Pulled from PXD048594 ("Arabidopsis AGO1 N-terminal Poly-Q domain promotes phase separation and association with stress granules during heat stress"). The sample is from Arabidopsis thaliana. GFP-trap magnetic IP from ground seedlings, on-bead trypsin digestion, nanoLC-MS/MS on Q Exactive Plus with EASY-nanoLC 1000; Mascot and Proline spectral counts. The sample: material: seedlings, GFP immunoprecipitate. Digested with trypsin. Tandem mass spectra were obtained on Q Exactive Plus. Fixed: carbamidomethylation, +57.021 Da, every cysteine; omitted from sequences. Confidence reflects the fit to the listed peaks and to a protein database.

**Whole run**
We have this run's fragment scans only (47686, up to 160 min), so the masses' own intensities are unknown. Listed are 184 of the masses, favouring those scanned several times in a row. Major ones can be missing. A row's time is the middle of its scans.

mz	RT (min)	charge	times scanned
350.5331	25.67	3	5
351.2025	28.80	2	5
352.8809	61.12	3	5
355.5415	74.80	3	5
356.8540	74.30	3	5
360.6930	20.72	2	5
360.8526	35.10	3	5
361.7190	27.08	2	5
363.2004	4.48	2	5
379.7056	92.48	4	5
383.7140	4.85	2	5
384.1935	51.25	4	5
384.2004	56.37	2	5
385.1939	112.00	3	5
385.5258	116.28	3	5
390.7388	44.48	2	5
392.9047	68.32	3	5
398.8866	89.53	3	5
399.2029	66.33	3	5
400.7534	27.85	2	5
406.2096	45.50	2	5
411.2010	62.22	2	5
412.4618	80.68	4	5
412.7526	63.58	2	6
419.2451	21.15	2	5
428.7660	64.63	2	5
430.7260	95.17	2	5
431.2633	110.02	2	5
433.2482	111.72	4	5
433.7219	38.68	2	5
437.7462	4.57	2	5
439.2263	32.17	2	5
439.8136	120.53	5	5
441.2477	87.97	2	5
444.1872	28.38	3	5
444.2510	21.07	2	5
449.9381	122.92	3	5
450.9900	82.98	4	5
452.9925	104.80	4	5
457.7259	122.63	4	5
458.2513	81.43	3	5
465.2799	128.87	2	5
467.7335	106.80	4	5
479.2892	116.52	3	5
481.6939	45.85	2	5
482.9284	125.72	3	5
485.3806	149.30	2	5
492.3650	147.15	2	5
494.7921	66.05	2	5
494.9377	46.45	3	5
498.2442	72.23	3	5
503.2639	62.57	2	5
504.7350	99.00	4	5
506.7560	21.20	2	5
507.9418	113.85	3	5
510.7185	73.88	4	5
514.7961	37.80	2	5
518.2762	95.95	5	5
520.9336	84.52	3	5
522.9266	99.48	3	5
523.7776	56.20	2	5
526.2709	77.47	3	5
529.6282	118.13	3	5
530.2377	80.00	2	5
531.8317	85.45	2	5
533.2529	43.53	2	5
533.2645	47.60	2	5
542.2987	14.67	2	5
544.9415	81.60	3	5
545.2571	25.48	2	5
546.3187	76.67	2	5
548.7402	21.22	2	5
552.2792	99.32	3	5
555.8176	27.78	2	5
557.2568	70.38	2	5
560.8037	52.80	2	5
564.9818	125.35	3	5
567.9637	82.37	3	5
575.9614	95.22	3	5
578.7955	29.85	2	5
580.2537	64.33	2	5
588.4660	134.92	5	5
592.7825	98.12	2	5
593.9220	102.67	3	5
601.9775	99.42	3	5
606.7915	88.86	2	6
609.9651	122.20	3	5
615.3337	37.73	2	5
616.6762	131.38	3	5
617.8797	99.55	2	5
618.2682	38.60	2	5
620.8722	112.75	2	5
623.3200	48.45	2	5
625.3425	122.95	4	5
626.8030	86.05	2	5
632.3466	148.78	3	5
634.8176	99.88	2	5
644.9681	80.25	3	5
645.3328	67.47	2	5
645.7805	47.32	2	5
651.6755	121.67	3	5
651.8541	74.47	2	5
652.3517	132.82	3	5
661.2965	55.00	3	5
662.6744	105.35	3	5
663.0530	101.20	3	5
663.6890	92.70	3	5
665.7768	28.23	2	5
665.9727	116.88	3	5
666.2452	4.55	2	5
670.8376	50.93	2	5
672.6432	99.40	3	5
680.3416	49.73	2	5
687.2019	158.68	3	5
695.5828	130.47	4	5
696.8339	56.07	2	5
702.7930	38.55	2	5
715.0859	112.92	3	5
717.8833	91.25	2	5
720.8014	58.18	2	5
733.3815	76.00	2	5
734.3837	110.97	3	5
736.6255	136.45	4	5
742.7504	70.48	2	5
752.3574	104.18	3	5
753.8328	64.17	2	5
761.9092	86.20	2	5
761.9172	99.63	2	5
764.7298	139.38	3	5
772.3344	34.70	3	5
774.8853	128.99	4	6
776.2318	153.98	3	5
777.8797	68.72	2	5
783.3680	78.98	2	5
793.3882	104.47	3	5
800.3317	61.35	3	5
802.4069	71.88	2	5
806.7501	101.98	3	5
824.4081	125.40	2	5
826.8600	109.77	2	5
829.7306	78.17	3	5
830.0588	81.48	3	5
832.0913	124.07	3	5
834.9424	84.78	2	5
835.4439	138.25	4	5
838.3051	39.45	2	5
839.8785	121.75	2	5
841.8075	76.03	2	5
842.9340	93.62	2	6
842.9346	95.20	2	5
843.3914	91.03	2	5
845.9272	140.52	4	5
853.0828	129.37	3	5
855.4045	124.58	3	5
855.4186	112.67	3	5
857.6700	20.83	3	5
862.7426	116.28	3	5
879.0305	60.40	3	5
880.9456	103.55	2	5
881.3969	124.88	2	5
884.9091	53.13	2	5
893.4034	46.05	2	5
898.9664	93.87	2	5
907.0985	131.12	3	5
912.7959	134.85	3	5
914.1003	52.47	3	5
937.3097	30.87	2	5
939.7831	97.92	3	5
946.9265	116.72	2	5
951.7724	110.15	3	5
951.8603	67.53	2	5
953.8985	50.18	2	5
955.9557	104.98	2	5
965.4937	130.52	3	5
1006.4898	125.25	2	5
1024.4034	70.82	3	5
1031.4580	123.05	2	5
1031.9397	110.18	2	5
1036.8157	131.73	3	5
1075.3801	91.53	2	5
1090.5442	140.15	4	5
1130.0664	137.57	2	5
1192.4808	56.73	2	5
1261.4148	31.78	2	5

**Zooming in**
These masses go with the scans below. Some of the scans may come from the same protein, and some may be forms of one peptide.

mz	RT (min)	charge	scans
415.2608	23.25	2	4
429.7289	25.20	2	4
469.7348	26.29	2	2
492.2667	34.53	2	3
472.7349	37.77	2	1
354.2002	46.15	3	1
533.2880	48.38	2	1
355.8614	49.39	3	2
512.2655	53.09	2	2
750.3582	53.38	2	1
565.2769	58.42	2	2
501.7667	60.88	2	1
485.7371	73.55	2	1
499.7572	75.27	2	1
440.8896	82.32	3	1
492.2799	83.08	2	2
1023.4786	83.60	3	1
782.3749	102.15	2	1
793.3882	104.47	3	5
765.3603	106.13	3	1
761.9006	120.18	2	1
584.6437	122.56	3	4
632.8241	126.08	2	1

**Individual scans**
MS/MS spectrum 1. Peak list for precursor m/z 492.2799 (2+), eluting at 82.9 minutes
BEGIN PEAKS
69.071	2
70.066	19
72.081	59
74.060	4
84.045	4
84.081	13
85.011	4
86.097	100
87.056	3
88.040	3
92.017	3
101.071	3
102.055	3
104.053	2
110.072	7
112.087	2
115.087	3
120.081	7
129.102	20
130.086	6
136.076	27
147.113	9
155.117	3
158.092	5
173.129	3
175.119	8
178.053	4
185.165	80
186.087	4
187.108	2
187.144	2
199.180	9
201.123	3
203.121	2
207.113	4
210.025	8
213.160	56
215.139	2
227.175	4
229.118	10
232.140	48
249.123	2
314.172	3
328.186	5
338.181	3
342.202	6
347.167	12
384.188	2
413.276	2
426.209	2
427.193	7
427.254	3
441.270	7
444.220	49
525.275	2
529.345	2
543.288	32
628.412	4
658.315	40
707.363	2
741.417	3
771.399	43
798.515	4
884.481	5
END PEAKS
Proposed peptides:
1. VLIDVPN(deam)GR | 0.99
From: Eukaryotic aspartyl protease family protein (MOJ9.20, F4K5B9)
Peak assignments: y1 +R (175.119) | y2 +G (232.140) | y3 +N(deam) (347.167) | y4 +P (444.220) | y5 +V (543.288) | y6 +D (658.315) | y7 +I (771.399) | y8 +L (884.481) | b2 +VL (213.160) | b4 +ID (441.270) | y1-NH3 (158.092) | y4-H2O (426.209) | y4-NH3 (427.193) | a2 (185.165) | a4 (413.276) | internal LI-CO (199.180) | internal ID-CO (201.123) | internal LI (227.175) | internal ID (229.118) | internal IDV (328.186) | internal LID (342.202) | immonium P (70.066) | immonium V (72.081) | immonium L/I (86.097) | immonium D (88.040) | immonium R-NH3 (112.087)

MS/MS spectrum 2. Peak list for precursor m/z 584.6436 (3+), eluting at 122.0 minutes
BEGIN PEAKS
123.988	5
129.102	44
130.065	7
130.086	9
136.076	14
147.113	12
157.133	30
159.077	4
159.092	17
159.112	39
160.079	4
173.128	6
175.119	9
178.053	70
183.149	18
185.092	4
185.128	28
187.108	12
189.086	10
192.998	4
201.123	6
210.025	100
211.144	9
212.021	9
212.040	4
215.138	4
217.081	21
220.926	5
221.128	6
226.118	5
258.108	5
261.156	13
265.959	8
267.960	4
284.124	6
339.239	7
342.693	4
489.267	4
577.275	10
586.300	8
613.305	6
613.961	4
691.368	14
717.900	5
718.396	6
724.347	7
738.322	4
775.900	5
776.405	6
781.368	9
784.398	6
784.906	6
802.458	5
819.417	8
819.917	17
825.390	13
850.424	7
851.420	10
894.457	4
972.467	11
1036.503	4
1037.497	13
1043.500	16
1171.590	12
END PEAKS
Proposed peptides:
1. LAADPIKAFTFGCVNK | 0.99
From: Eukaryotic aspartyl protease family protein (MOJ9.20, F4K5B9)
Peak assignments: y1 +K (147.113) | y2 +N (261.156) | y5 +GCV (577.275) | y6 +F (724.347) | y7 +T (825.390) | y8 +F (972.467) | y9 +A (1043.500) | y10 +K (1171.590) | y10++ (586.300) | y12++ +PI (691.368) | y14++ +AD (784.398) | y15++ +A (819.917) | b2 +LA (185.128) | y1-H2O (129.102) | y1-NH3 (130.086) | a2 (157.133) | internal AAD (258.108) | internal ADP (284.124) | internal PIK (339.239) | y14++ iso1 (784.906)

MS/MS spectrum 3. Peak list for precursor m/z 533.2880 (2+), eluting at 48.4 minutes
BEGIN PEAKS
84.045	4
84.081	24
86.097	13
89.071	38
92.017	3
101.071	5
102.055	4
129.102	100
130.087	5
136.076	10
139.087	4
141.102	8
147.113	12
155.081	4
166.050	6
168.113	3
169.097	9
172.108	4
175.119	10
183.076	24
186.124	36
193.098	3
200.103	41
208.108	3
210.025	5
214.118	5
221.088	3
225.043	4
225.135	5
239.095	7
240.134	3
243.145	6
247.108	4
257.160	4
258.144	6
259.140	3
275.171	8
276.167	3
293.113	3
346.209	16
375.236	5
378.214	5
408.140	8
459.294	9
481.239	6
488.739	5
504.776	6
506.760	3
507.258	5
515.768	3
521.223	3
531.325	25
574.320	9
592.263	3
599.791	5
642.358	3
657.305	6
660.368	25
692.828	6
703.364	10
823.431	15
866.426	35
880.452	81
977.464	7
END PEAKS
Proposed peptides:
1. GKGYEGVVTR | 0.99
From: Large ribosomal subunit protein uL3z (ARP1, P17094) (or a close relative)
Peak assignments: y1 +R (175.119) | y2 +T (276.167) | y3 +V (375.236) | y5 +GV (531.325) | y6 +E (660.368) | y7 +Y (823.431) | y8 +G (880.452) | y9++ +K (504.776) | b2 +GK (186.124) | b3 +G (243.145) | y2-NH3 (259.140) | y5-H2O++ (257.160) | y6-H2O (642.358) | b2-H2O (168.113) | b2-NH3 (169.097) | b3-H2O (225.135) | immonium E-H2O (84.045) | immonium K-NH3 (84.081) | immonium E (102.055) | immonium Y (136.076)
Looks chimeric with: AQYEDIAQK, charge 2, m/z 533.26; its peaks: y1 (147.113) | b2 (200.103) | y2 (275.171) | y3 (346.209) | y4 (459.294) | y5 (574.320) | y6 (703.364) | y7 (866.426)

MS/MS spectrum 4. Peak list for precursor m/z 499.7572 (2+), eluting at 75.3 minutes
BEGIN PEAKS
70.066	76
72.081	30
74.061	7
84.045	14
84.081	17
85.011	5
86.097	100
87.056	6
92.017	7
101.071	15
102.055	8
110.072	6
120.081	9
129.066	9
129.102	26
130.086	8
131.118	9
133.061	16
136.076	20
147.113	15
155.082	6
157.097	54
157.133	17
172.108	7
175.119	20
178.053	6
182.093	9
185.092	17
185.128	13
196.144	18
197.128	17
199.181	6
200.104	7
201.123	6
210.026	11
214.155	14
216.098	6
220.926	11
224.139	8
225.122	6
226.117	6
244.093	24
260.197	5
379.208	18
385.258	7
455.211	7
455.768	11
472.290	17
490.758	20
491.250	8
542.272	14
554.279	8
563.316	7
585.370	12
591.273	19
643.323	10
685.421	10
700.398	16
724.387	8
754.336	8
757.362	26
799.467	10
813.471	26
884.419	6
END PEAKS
Proposed peptides:
1. QLNTYGFR | 0.99
From: Heat stress transcription factor A-1a (HSFA1A, P41151) (or a close relative)
Peak assignments: y1 +R (175.119) | y3 +GF (379.208) | y4 +Y (542.272) | y5 +T (643.323) | y6 +N (757.362) | b2-H2O (224.139) | b2-NH3 (225.122) | a1 (101.071) | a2 (214.155) | immonium T (74.061) | immonium Q-NH3 (84.045) | immonium L/I (86.097) | immonium N (87.056) | immonium F (120.081) | immonium Y (136.076)
Looks chimeric with: QAVDISPLR, charge 2, m/z 499.78; its peaks: b2 (200.104) | y3 (385.258) | y4 (472.290) | y5 (585.370) | y6 (700.398) | y7 (799.467)

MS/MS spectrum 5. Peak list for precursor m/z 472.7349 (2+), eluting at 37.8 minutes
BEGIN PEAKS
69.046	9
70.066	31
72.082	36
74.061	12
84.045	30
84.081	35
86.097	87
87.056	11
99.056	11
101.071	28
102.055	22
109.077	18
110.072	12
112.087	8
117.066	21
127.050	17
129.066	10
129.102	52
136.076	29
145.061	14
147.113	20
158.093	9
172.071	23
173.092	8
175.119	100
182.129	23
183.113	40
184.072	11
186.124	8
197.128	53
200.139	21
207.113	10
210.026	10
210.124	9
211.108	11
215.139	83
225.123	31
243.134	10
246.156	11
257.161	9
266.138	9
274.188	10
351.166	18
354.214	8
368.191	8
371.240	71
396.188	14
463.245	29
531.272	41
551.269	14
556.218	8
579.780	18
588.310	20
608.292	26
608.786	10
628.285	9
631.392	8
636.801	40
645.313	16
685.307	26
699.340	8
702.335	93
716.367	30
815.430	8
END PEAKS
Proposed peptides:
1. ELGNCPVR | 0.99
From: AP-2 complex subunit mu (AP2M, O23140)
Peak assignments: y1 +R (175.119) | y2 +V (274.188) | y3 +P (371.240) | y4 +C (531.272) | y4++ (266.138) | y5 +N (645.313) | y6 +G (702.335) | b2 +EL (243.134) | y1-NH3 (158.093) | y2-NH3 (257.161) | y3-NH3 (354.214) | y5-NH3 (628.285) | y6-NH3 (685.307) | b2-H2O (225.123) | b4-H2O (396.188) | b5-H2O (556.218) | a1 (102.055) | a2 (215.139) | internal GN (172.071) | internal PV (197.128) | immonium P (70.066) | immonium V (72.082) | immonium E-H2O (84.045) | immonium L/I (86.097) | immonium N (87.056) | immonium R-NH3 (112.087)

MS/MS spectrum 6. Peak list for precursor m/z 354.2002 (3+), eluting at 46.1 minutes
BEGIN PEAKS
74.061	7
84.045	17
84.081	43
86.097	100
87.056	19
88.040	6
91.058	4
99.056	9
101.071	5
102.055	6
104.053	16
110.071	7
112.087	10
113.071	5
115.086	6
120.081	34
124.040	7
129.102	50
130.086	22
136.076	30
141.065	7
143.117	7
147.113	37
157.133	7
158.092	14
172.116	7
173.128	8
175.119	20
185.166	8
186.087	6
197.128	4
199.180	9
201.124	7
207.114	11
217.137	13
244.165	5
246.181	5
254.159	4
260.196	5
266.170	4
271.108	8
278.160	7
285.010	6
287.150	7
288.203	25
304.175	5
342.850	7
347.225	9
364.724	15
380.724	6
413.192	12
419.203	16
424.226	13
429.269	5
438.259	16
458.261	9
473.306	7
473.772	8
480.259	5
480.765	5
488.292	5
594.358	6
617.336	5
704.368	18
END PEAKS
Proposed peptides:
1. NAFRPQTVK | 0.99
From: 1,4-dihydroxy-2-naphthoyl-CoA synthase, peroxisomal (MENB, Q8GYN9)
Peak assignments: y1 +K (147.113) | y1++ (74.061) | y2 +V (246.181) | y3 +T (347.225) | y6++ +RPQ (364.724) | y7++ +F (438.259) | y8++ +A (473.772) | b2 +NA (186.087) | y1-H2O (129.102) | y1-NH3 (130.086) | y4-NH3 (458.261) | y5-NH3++ (278.160) | a1 (87.056) | a2 (158.092) | immonium Q-NH3 (84.045) | immonium K-NH3 (84.081) | immonium Q (101.071) | immonium R-NH3 (112.087) | immonium F (120.081)

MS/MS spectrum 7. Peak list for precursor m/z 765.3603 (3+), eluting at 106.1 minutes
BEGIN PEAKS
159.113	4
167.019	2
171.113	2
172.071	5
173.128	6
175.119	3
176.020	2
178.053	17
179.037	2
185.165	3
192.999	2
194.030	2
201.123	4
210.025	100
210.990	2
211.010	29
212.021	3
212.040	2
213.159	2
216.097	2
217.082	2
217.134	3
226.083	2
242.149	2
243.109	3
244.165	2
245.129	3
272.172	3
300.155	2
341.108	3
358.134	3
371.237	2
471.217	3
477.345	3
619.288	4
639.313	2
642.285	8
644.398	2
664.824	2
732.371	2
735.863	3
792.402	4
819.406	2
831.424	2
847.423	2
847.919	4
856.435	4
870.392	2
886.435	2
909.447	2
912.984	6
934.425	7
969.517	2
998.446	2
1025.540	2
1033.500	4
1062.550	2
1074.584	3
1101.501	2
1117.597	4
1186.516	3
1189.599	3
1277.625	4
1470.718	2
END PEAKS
Proposed peptides:
1. VAEVDESGTQPFVDSLSQCPK via the M+1 peak | 0.90
From: Delta-1-pyrroline-5-carboxylate dehydrogenase 12A1, mitochondrial (ALDH12A1, Q8VZC3)
Peak assignments: y2 +PK (244.165) | y5 +SQC (619.288) | y6 +L (732.371) | y7 +S (819.406) | y8 +D (934.425) | y9 +V (1033.500) | y11 +PF (1277.625) | y11++ (639.313) | b2 +VA (171.113) | b3 +E (300.155) | b9-H2O (870.392) | b10-H2O (998.446)

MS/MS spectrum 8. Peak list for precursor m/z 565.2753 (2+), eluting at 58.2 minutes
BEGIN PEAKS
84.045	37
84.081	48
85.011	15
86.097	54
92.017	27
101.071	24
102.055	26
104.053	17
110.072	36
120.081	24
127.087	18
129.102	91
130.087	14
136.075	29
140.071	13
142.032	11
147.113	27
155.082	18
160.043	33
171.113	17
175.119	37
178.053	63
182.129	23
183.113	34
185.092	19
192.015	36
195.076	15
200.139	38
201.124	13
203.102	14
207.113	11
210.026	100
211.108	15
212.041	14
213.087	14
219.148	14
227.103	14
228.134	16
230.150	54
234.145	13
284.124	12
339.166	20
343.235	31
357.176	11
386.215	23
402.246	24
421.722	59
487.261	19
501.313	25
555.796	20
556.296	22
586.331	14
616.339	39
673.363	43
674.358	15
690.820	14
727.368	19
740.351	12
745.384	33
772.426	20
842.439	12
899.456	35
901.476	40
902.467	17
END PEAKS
Proposed peptides:
1. ETGPEDVNIR | 0.99
From: Cinnamyl alcohol dehydrogenase 5 (CAD5, O49482)
Peak assignments: y1 +R (175.119) | y3 +NI (402.246) | y4 +V (501.313) | y5 +D (616.339) | y6 +E (745.384) | y7 +P (842.439) | y7++ (421.722) | y8 +G (899.456) | y6-H2O (727.368) | b2-H2O (213.087) | a1 (102.055) | a2 (203.102) | internal GPE (284.124) | immonium E-H2O (84.045) | immonium L/I (86.097)

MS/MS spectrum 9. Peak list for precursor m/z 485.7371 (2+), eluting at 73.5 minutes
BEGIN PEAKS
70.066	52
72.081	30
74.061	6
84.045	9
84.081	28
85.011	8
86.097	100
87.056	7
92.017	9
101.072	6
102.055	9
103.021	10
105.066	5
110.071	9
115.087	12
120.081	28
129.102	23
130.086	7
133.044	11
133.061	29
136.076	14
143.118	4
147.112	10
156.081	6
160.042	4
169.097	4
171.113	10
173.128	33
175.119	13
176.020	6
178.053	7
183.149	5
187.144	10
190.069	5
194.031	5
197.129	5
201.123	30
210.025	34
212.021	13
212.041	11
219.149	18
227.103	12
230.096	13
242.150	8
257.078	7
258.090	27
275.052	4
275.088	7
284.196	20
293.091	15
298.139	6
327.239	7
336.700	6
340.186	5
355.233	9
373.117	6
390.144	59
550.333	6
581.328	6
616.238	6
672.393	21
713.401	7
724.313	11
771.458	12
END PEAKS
Proposed peptides:
1. IGIAPEPCN | 0.99
From: Aspartyl protease AED3 (AED3, O04496)
Peak assignments: y1 +N (133.061) | y2 +C (293.091) | y3 +P (390.144) | y5 +PE (616.238) | b2 +IG (171.113) | b3 +I (284.196) | b4 +A (355.233) | b6 +PE (581.328) | y3-NH3 (373.117) | a2 (143.118) | a4 (327.239) | internal GIA (242.150) | internal APE (298.139) | immonium P (70.066) | immonium E-H2O (84.045) | immonium L/I (86.097) | immonium N (87.056) | immonium E (102.055) | immonium C(cam) (133.044)

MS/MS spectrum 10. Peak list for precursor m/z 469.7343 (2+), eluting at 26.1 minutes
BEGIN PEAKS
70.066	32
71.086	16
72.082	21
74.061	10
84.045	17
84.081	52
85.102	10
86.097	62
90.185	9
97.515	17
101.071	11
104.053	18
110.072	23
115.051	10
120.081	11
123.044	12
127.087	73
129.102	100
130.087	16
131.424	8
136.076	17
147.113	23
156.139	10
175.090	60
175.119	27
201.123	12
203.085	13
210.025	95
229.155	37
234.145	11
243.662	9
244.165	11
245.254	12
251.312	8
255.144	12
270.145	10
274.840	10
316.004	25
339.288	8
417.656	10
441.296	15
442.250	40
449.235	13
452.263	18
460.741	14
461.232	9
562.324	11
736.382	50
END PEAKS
Proposed peptides:
1. AMSSLSQSK | 0.80
2. MASSNSTIK | 0.20
From: BTB/POZ and TAZ domain-containing protein 1 (BT1, Q9FMK7), if the peptide is right
Peak assignments, taking the likeliest candidate: y1 +K (147.113) | y2 +S (234.145) | y4 +SQ (449.235) | y5 +L (562.324) | y7 +SS (736.382) | b2 +AM (203.085) | y1-H2O (129.102) | y1-NH3 (130.087) | a2 (175.090) | immonium Q-NH3 (84.045) | immonium K-NH3 (84.081) | immonium L/I (86.097) | immonium Q (101.071) | immonium M (104.053)

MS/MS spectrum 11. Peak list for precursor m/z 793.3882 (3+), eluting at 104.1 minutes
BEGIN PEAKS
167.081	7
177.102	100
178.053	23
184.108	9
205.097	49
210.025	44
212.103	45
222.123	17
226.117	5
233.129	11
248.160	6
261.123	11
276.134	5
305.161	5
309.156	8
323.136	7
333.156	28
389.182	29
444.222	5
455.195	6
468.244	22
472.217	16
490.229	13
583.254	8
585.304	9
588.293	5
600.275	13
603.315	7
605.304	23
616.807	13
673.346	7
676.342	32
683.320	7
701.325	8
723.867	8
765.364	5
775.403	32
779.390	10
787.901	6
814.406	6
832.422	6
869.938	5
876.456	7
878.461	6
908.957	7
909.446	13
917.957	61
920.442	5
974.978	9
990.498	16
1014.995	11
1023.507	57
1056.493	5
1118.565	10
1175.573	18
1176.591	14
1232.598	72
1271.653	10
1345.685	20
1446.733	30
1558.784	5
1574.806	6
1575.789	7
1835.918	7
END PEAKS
Proposed peptides:
1. GFQPNPYQTLGGGANTVAHGYTK | 0.99
From: Aquaporin PIP1-3 (PIP1-3, Q08733)
Peak assignments: y2 +TK (248.160) | y4 +GY (468.244) | y5 +H (605.304) | y6 +A (676.342) | y7 +V (775.403) | y8 +T (876.456) | y9 +N (990.498) | y11 +GA (1118.565) | y12 +G (1175.573) | y12++ (588.293) | y13 +G (1232.598) | y13++ (616.807) | y14 +L (1345.685) | y14++ (673.346) | y15 +T (1446.733) | y15++ (723.867) | y16 +Q (1574.806) | y16++ (787.901) | y18++ +PY (917.957) | y19++ +N (974.978) | y20++ +P (1023.507) | b2 +GF (205.097) | b3 +Q (333.156) | y16-NH3++ (779.390) | y18-H2O++ (908.957) | y18-NH3++ (909.446) | y20-NH3++ (1014.995) | a2 (177.102) | a3 (305.161) | internal PN-CO (184.108) | internal PN (212.103) | internal QP (226.117) | internal PY-CO (233.129) | internal PY (261.123) | internal FQ (276.134) | internal PNP (309.156) | internal PYQ (389.182) | internal PNPY (472.217) | internal PYQT (490.229) | internal PNPYQ (600.275) | internal PYQTL (603.315) | internal PNPYQT (701.325)

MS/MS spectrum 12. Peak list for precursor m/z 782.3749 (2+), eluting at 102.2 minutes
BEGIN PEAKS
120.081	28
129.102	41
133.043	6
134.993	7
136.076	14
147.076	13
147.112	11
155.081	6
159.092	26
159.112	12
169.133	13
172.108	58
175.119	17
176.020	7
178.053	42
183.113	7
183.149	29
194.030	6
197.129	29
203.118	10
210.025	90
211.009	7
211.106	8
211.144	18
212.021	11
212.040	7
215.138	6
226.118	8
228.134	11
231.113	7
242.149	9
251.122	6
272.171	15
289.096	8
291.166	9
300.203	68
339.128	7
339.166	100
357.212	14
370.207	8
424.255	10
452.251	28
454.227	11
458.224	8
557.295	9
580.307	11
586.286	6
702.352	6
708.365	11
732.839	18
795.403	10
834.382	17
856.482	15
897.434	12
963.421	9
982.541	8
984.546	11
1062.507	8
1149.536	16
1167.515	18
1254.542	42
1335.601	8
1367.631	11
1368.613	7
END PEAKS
Proposed peptides: not identified

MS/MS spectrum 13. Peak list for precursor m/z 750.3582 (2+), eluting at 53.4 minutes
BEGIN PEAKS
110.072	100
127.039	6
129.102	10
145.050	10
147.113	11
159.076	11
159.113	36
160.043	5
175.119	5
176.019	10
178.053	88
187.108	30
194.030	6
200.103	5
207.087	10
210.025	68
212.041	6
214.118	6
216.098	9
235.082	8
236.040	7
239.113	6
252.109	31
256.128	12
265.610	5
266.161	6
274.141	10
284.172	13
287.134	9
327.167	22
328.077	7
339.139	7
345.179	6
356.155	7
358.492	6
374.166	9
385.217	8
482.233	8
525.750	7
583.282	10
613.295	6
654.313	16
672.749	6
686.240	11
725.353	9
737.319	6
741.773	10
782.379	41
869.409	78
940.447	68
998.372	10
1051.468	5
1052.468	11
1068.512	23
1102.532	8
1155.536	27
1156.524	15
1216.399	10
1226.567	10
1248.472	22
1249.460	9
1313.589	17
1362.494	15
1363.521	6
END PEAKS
Proposed peptides:
1. SVSASQASGAATSGYR | 0.99
From: Protein TONNEAU 1b (TON1B, Q9FQ24)
Peak assignments: y1 +R (175.119) | y4 +SGY (482.233) | y5 +T (583.282) | y6 +A (654.313) | y7 +A (725.353) | y8 +G (782.379) | y9 +S (869.409) | y10 +A (940.447) | y11 +Q (1068.512) | y12 +S (1155.536) | y13 +A (1226.567) | y14 +S (1313.589) | b2 +SV (187.108) | b3 +S (274.141) | b4 +A (345.179) | y11-NH3 (1051.468) | y11-H2O++ (525.750) | b3-H2O (256.128) | b4-H2O (327.167) | b7-H2O (613.295) | a2 (159.113) | internal SA (159.076) | internal QA (200.103) | internal SQ (216.098) | internal ASQ (287.134) | internal SASQ (374.166)

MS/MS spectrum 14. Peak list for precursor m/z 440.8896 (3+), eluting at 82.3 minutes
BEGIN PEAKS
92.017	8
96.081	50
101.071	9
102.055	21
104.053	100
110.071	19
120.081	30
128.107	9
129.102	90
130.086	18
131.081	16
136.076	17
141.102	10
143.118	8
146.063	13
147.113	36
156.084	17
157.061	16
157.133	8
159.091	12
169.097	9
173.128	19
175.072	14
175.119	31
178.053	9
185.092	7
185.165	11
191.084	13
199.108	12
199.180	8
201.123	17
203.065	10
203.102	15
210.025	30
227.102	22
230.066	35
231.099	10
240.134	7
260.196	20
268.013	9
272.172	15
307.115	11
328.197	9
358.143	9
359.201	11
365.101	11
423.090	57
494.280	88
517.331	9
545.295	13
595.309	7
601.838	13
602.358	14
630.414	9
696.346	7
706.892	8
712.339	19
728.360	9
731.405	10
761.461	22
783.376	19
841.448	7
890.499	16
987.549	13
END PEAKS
Proposed peptides:
1. MSDPEMIKEIK | 0.99
From: Pyridoxal 5'-phosphate synthase subunit PDX1.1 (PDX11, O80448)
Peak assignments: y1 +K (147.113) | y2 +I (260.196) | y4 +KE (517.331) | y5 +I (630.414) | y6 +M (761.461) | y7 +E (890.499) | y8 +P (987.549) | y8++ (494.280) | y10++ +SD (595.309) | y1-H2O (129.102) | y1-NH3 (130.086) | a2 (191.084) | internal PEM (358.143) | internal PEMIKE (728.360) | immonium E (102.055) | immonium M (104.053)

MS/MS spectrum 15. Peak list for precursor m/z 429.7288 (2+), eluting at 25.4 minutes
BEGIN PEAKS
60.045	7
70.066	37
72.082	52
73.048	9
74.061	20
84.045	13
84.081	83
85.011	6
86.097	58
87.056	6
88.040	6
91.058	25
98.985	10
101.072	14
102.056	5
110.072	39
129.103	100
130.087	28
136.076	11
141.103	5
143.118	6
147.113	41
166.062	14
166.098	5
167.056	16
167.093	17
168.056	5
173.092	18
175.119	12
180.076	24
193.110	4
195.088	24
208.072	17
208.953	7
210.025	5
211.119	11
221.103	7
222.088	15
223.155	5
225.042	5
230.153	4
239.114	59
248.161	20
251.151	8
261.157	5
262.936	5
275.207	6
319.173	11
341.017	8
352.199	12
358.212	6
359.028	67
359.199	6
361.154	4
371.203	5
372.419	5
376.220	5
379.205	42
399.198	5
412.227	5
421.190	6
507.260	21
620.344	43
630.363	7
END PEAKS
Proposed peptides:
1. THIMQTK | 0.99
From: AP-2 complex subunit mu (AP2M, O23140)
Peak assignments: y1 +K (147.113) | y2 +T (248.161) | y3 +Q (376.220) | y4 +M (507.260) | y5 +I (620.344) | y6++ +H (379.205) | b2 +TH (239.114) | b3 +I (352.199) | y1-H2O (129.103) | y1-NH3 (130.087) | y2-H2O (230.153) | y3-H2O (358.212) | b2-H2O (221.103) | a1 (74.061) | a2 (211.119) | internal MQT (361.154) | immonium Q-NH3 (84.045) | immonium K-NH3 (84.081) | immonium L/I (86.097) | immonium Q (101.072) | immonium H (110.072)

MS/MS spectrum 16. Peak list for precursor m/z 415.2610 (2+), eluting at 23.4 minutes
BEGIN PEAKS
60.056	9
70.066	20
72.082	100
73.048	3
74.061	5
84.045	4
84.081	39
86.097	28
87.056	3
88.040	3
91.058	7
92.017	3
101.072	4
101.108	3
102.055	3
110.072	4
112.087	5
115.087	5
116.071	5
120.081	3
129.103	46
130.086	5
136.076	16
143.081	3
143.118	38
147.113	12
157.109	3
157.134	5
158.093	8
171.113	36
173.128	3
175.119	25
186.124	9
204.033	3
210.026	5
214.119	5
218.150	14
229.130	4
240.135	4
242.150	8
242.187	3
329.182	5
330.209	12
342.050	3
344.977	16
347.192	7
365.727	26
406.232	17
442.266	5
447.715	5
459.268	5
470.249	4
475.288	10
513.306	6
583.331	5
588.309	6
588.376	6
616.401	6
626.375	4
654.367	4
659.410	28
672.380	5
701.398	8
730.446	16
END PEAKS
Proposed peptides:
1. VAALKEAK | 0.99
From: Large ribosomal subunit protein eL27x (RPL27C, P51419)
Peak assignments: y1 +K (147.113) | y2 +A (218.150) | y3 +E (347.192) | y4 +K (475.288) | y5 +L (588.376) | y6 +A (659.410) | y6++ (330.209) | y7 +A (730.446) | y7++ (365.727) | b2 +VA (171.113) | b3 +A (242.150) | y1-H2O (129.103) | y1-NH3 (130.086) | y3-H2O (329.182) | a2 (143.118) | internal AA-CO (115.087) | internal AA (143.081) | internal LK (242.187) | internal ALKE (442.266) | immonium V (72.082) | immonium E-H2O (84.045) | immonium K-NH3 (84.081) | immonium L/I (86.097) | immonium K (101.108) | immonium E (102.055)

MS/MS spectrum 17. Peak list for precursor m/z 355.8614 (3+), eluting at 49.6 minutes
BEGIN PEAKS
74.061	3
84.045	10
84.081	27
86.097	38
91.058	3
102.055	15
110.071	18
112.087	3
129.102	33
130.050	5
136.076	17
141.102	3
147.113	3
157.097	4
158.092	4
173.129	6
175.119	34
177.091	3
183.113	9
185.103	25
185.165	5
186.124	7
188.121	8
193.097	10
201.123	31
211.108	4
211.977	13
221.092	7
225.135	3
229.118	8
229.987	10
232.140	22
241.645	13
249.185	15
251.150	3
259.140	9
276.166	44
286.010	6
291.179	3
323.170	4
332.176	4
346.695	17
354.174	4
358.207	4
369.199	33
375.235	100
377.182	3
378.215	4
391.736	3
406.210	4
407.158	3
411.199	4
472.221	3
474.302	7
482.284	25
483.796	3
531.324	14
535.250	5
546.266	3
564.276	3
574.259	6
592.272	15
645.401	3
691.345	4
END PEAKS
Same neutral mass as scan 3, at another charge. Shared peaks include that scan's b2, y1, y2, y3 and y5.
Proposed peptides:
1. GKGYEGVVTR | 0.99
From: Large ribosomal subunit protein uL3z (ARP1, P17094) (or a close relative)
Peak assignments: y1 +R (175.119) | y2 +T (276.166) | y3 +V (375.235) | y3++ (188.121) | y4 +V (474.302) | y5 +G (531.324) | b2 +GK (186.124) | b4 +GY (406.210) | b5 +E (535.250) | b6 +G (592.272) | b7 +V (691.345) | y1-NH3 (158.092) | y2-NH3 (259.140) | y3-NH3 (358.207) | b3-H2O (225.135) | b6-H2O (574.259) | a4 (378.215) | a6 (564.276) | internal GYEG (407.158) | immonium T (74.061) | immonium E-H2O (84.045) | immonium K-NH3 (84.081) | immonium E (102.055) | immonium R-NH3 (112.087) | immonium Y (136.076)

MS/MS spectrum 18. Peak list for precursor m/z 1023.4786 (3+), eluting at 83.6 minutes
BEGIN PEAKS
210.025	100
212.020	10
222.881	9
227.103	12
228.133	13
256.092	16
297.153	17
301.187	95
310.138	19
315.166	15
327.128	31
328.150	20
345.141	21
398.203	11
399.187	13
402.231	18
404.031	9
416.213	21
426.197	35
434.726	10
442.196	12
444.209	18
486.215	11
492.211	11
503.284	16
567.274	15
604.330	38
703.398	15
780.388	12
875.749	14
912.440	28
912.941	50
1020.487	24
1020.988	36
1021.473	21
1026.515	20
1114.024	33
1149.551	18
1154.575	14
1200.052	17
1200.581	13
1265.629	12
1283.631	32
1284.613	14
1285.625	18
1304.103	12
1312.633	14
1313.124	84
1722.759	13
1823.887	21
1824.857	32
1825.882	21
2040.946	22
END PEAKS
Proposed peptides:
1. VAGSEPETASVSEPTEN(deam)VEQDAHVTTTPGK | 0.85
2. something unlisted | 0.15
From: Membrane steroid-binding protein 1 (MSBP1, Q9XFM6)
Peak assignments: y3 +PGK (301.187) | y4 +T (402.231) | y5 +T (503.284) | y6 +T (604.330) | y7 +V (703.398) | y10 +DAH (1026.515) | y11 +Q (1154.575) | y12 +E (1283.631) | y17 (1824.857) | y17++ (912.941) | y19 +SE (2040.946) | y19++ (1020.988) | y21++ +SV (1114.024) | y22++ +A (1149.551) | y23++ +T (1200.052) | y25++ +PE (1313.124) | b3 +VAG (228.133) | b4 +S (315.166) | b5 +E (444.209) | y12-H2O (1265.629) | y25-H2O++ (1304.103) | b4-H2O (297.153) | b5-H2O (426.197) | a5 (416.213) | internal EP (227.103) | internal PET-H2O (310.138) | internal PET (328.150) | internal AGSE (345.141) | internal PETA (399.187) | internal PETAS (486.215)

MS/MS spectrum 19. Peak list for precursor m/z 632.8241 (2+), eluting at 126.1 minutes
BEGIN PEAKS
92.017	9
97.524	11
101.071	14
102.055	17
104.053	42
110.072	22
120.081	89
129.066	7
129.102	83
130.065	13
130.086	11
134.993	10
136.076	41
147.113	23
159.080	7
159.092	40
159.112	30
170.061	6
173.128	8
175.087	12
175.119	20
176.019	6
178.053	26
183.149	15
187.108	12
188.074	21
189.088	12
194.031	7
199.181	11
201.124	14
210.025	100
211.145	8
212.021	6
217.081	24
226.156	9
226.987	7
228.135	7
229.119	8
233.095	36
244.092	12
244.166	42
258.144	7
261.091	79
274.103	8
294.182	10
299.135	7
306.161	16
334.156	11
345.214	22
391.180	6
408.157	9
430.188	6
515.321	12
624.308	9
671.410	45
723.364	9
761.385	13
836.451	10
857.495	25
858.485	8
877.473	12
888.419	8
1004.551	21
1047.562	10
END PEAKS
Proposed peptides:
1. MEFWGVAVTPK | 0.99
From: Histone deacetylase HDT2 (HDT2, Q56WH4)
Peak assignments: y1 +K (147.113) | y2 +P (244.166) | y3 +T (345.214) | y5 +AV (515.321) | y7 +GV (671.410) | y8 +W (857.495) | y9 +F (1004.551) | b2 +ME (261.091) | b3 +F (408.157) | y1-H2O (129.102) | y1-NH3 (130.086) | y2-H2O (226.156) | a2 (233.095) | precursor-NH3++ (624.308) | internal VT-CO (173.128) | internal VT (201.124) | internal GVA (228.135) | internal FW-CO (306.161) | internal FW (334.156) | internal FWG (391.180) | immonium E (102.055) | immonium M (104.053) | immonium F (120.081) | immonium W (159.092)

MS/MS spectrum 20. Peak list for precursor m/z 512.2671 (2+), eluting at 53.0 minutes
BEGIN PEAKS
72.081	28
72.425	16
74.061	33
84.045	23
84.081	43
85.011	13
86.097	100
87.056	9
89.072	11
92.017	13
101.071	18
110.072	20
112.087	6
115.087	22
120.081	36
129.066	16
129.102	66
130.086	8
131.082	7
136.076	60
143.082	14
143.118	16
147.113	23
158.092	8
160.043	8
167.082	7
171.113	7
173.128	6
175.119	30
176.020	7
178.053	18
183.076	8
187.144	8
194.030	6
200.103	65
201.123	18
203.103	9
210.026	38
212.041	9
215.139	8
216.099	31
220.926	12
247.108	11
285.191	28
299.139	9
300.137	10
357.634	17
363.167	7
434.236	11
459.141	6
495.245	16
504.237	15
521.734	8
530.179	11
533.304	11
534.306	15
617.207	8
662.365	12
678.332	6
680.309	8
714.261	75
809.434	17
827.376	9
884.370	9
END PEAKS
Proposed peptides:
1. TNFQVTTGR | 0.99
From: AP-2 complex subunit mu (AP2M, O23140)
Peak assignments: y1 +R (175.119) | y4 +TTG (434.236) | y5 +V (533.304) | b2 +TN (216.099) | b3 +F (363.167) | y1-NH3 (158.092) | a1 (74.061) | immonium V (72.081) | immonium Q-NH3 (84.045) | immonium N (87.056) | immonium Q (101.071) | immonium R-NH3 (112.087) | immonium F (120.081)

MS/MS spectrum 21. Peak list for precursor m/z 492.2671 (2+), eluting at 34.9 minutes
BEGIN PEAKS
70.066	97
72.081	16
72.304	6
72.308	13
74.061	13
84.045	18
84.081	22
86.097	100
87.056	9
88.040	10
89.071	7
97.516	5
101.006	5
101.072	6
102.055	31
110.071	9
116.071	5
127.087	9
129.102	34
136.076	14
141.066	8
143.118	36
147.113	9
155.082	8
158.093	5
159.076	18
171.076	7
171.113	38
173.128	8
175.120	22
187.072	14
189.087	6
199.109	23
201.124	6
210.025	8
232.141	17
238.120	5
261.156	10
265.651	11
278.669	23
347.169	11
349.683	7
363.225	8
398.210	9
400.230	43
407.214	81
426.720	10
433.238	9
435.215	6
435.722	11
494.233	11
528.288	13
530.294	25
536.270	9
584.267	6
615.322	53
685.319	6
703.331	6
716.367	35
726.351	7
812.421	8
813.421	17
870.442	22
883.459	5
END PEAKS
Proposed peptides:
1. LGPTSQPQR | 0.99
From: Eukaryotic aspartyl protease family protein (MOJ9.20, F4K5B9)
Peak assignments: y1 +R (175.120) | y3 +PQ (400.230) | y4 +Q (528.288) | y5 +S (615.322) | y6 +T (716.367) | y7 +P (813.421) | y7++ (407.214) | y8 +G (870.442) | y8++ (435.722) | b2 +LG (171.113) | y1-NH3 (158.093) | y6-H2O++ (349.683) | y7-H2O++ (398.210) | y8-H2O++ (426.720) | a2 (143.118) | internal GP-CO (127.087) | internal GP (155.082) | internal TS-H2O (171.076) | internal TS (189.087) | internal PT (199.109) | immonium P (70.066) | immonium T (74.061) | immonium Q-NH3 (84.045) | immonium L/I (86.097) | immonium Q (101.072)

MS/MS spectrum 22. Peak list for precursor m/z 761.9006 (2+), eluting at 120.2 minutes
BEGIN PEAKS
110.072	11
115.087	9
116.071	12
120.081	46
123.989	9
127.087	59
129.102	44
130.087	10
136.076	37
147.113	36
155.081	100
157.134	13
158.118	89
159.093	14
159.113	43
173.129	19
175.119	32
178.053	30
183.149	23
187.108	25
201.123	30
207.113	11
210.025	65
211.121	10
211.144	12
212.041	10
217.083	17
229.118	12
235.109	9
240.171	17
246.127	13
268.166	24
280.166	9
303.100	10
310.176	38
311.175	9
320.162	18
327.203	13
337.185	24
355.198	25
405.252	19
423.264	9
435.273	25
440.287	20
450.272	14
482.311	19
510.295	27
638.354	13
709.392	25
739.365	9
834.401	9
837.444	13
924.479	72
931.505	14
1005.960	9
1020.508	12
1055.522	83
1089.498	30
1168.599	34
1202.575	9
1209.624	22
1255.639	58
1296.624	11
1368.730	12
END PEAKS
Proposed peptides:
1. GPLSLMSQAQSIYK | 0.99
From: Eukaryotic aspartyl protease family protein (MOJ9.20, F4K5B9)
Peak assignments: y1 +K (147.113) | y2 +Y (310.176) | y3 +I (423.264) | y4 +S (510.295) | y5 +Q (638.354) | y6 +A (709.392) | y7 +Q (837.444) | y8 +S (924.479) | y9 +M (1055.522) | y10 +L (1168.599) | y11 +S (1255.639) | y12 +L (1368.730) | b2 +GP (155.081) | b3 +L (268.166) | b4 +S (355.198) | y1-H2O (129.102) | y1-NH3 (130.087) | y3-H2O (405.252) | b4-H2O (337.185) | b5-H2O (450.272) | a2 (127.087) | a3 (240.171) | a4 (327.203) | internal LS-CO (173.129) | internal PL-CO (183.149) | internal LS (201.123) | internal PL (211.144) | immonium Y (136.076)

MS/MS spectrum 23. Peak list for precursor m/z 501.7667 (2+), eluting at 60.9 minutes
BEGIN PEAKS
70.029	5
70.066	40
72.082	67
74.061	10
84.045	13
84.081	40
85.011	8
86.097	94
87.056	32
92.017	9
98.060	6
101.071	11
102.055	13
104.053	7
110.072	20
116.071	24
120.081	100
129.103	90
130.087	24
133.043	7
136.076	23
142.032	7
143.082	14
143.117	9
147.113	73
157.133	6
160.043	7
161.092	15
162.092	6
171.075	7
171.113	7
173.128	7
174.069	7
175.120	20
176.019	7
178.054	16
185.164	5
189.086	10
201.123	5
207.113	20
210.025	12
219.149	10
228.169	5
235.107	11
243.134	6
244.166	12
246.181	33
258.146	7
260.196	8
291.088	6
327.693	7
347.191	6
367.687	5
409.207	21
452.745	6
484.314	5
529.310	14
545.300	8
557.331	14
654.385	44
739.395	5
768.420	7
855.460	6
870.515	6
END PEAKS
Proposed peptides:
1. FSNPPVDVK | 0.99
From: Threonine synthase 1, chloroplastic (TS1, Q9S7B5)
Peak assignments: y1 +K (147.113) | y2 +V (246.181) | y5 +PVD (557.331) | y6 +P (654.385) | y6++ (327.693) | y7 +N (768.420) | y8 +S (855.460) | b2 +FS (235.107) | y1-H2O (129.103) | y1-NH3 (130.087) | y2-H2O (228.169) | a2 (207.113) | internal PPVD (409.207) | immonium P (70.066) | immonium V (72.082) | immonium K-NH3 (84.081) | immonium N (87.056) | immonium F (120.081)

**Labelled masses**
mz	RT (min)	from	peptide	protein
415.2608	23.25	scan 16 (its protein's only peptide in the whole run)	VAALKEAK	RPL27C (rests on one peptide)
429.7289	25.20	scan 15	THIMQTK	AP2M
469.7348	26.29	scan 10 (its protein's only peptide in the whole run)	AMSSLSQSK (uncertain)	BT1, if the peptide is right (rests on one peptide)
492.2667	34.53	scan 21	LGPTSQPQR	MOJ9.20
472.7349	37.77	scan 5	ELGNCPVR	AP2M
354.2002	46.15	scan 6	NAFRPQTVK	MENB
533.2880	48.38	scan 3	GKGYEGVVTR	ARP1 (or a close relative)
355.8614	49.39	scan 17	GKGYEGVVTR	ARP1 (or a close relative)
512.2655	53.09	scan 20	TNFQVTTGR	AP2M
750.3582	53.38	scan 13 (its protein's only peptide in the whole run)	SVSASQASGAATSGYR	TON1B (rests on one peptide)
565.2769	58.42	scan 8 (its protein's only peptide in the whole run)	ETGPEDVNIR	CAD5 (rests on one peptide)
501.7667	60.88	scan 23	FSNPPVDVK	TS1
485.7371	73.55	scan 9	IGIAPEPCN	AED3
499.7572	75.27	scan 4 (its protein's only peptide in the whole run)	QLNTYGFR	HSFA1A (or a close relative) (rests on one peptide)
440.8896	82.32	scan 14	MSDPEMIKEIK	PDX11
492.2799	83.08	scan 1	VLIDVPN(deam)GR	MOJ9.20
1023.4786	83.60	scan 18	VAGSEPETASVSEPTEN(deam)VEQDAHVTTTPGK	MSBP1
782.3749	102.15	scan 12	unknown	-
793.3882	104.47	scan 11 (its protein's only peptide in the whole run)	GFQPNPYQTLGGGANTVAHGYTK	PIP1-3 (rests on one peptide)
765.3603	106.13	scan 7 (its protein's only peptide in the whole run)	VAEVDESGTQPFVDSLSQCPK via the M+1 peak	ALDH12A1 (rests on one peptide)
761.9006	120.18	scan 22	GPLSLMSQAQSIYK	MOJ9.20
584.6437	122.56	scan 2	LAADPIKAFTFGCVNK	MOJ9.20
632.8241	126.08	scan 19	MEFWGVAVTPK	HDT2

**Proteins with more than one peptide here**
- Scans 1, 2, 21 and 22: 4 peptides of Eukaryotic aspartyl protease family protein (MOJ9.20, F4K5B9). These scans cover residues 208-223, 242-255, 276-284 and 438-446 of its 455 residues.
- Scans 5, 15 and 20: 3 peptides of AP-2 complex subunit mu (AP2M, O23140). These scans cover residues 37-51 and 338-346 of its 438 residues.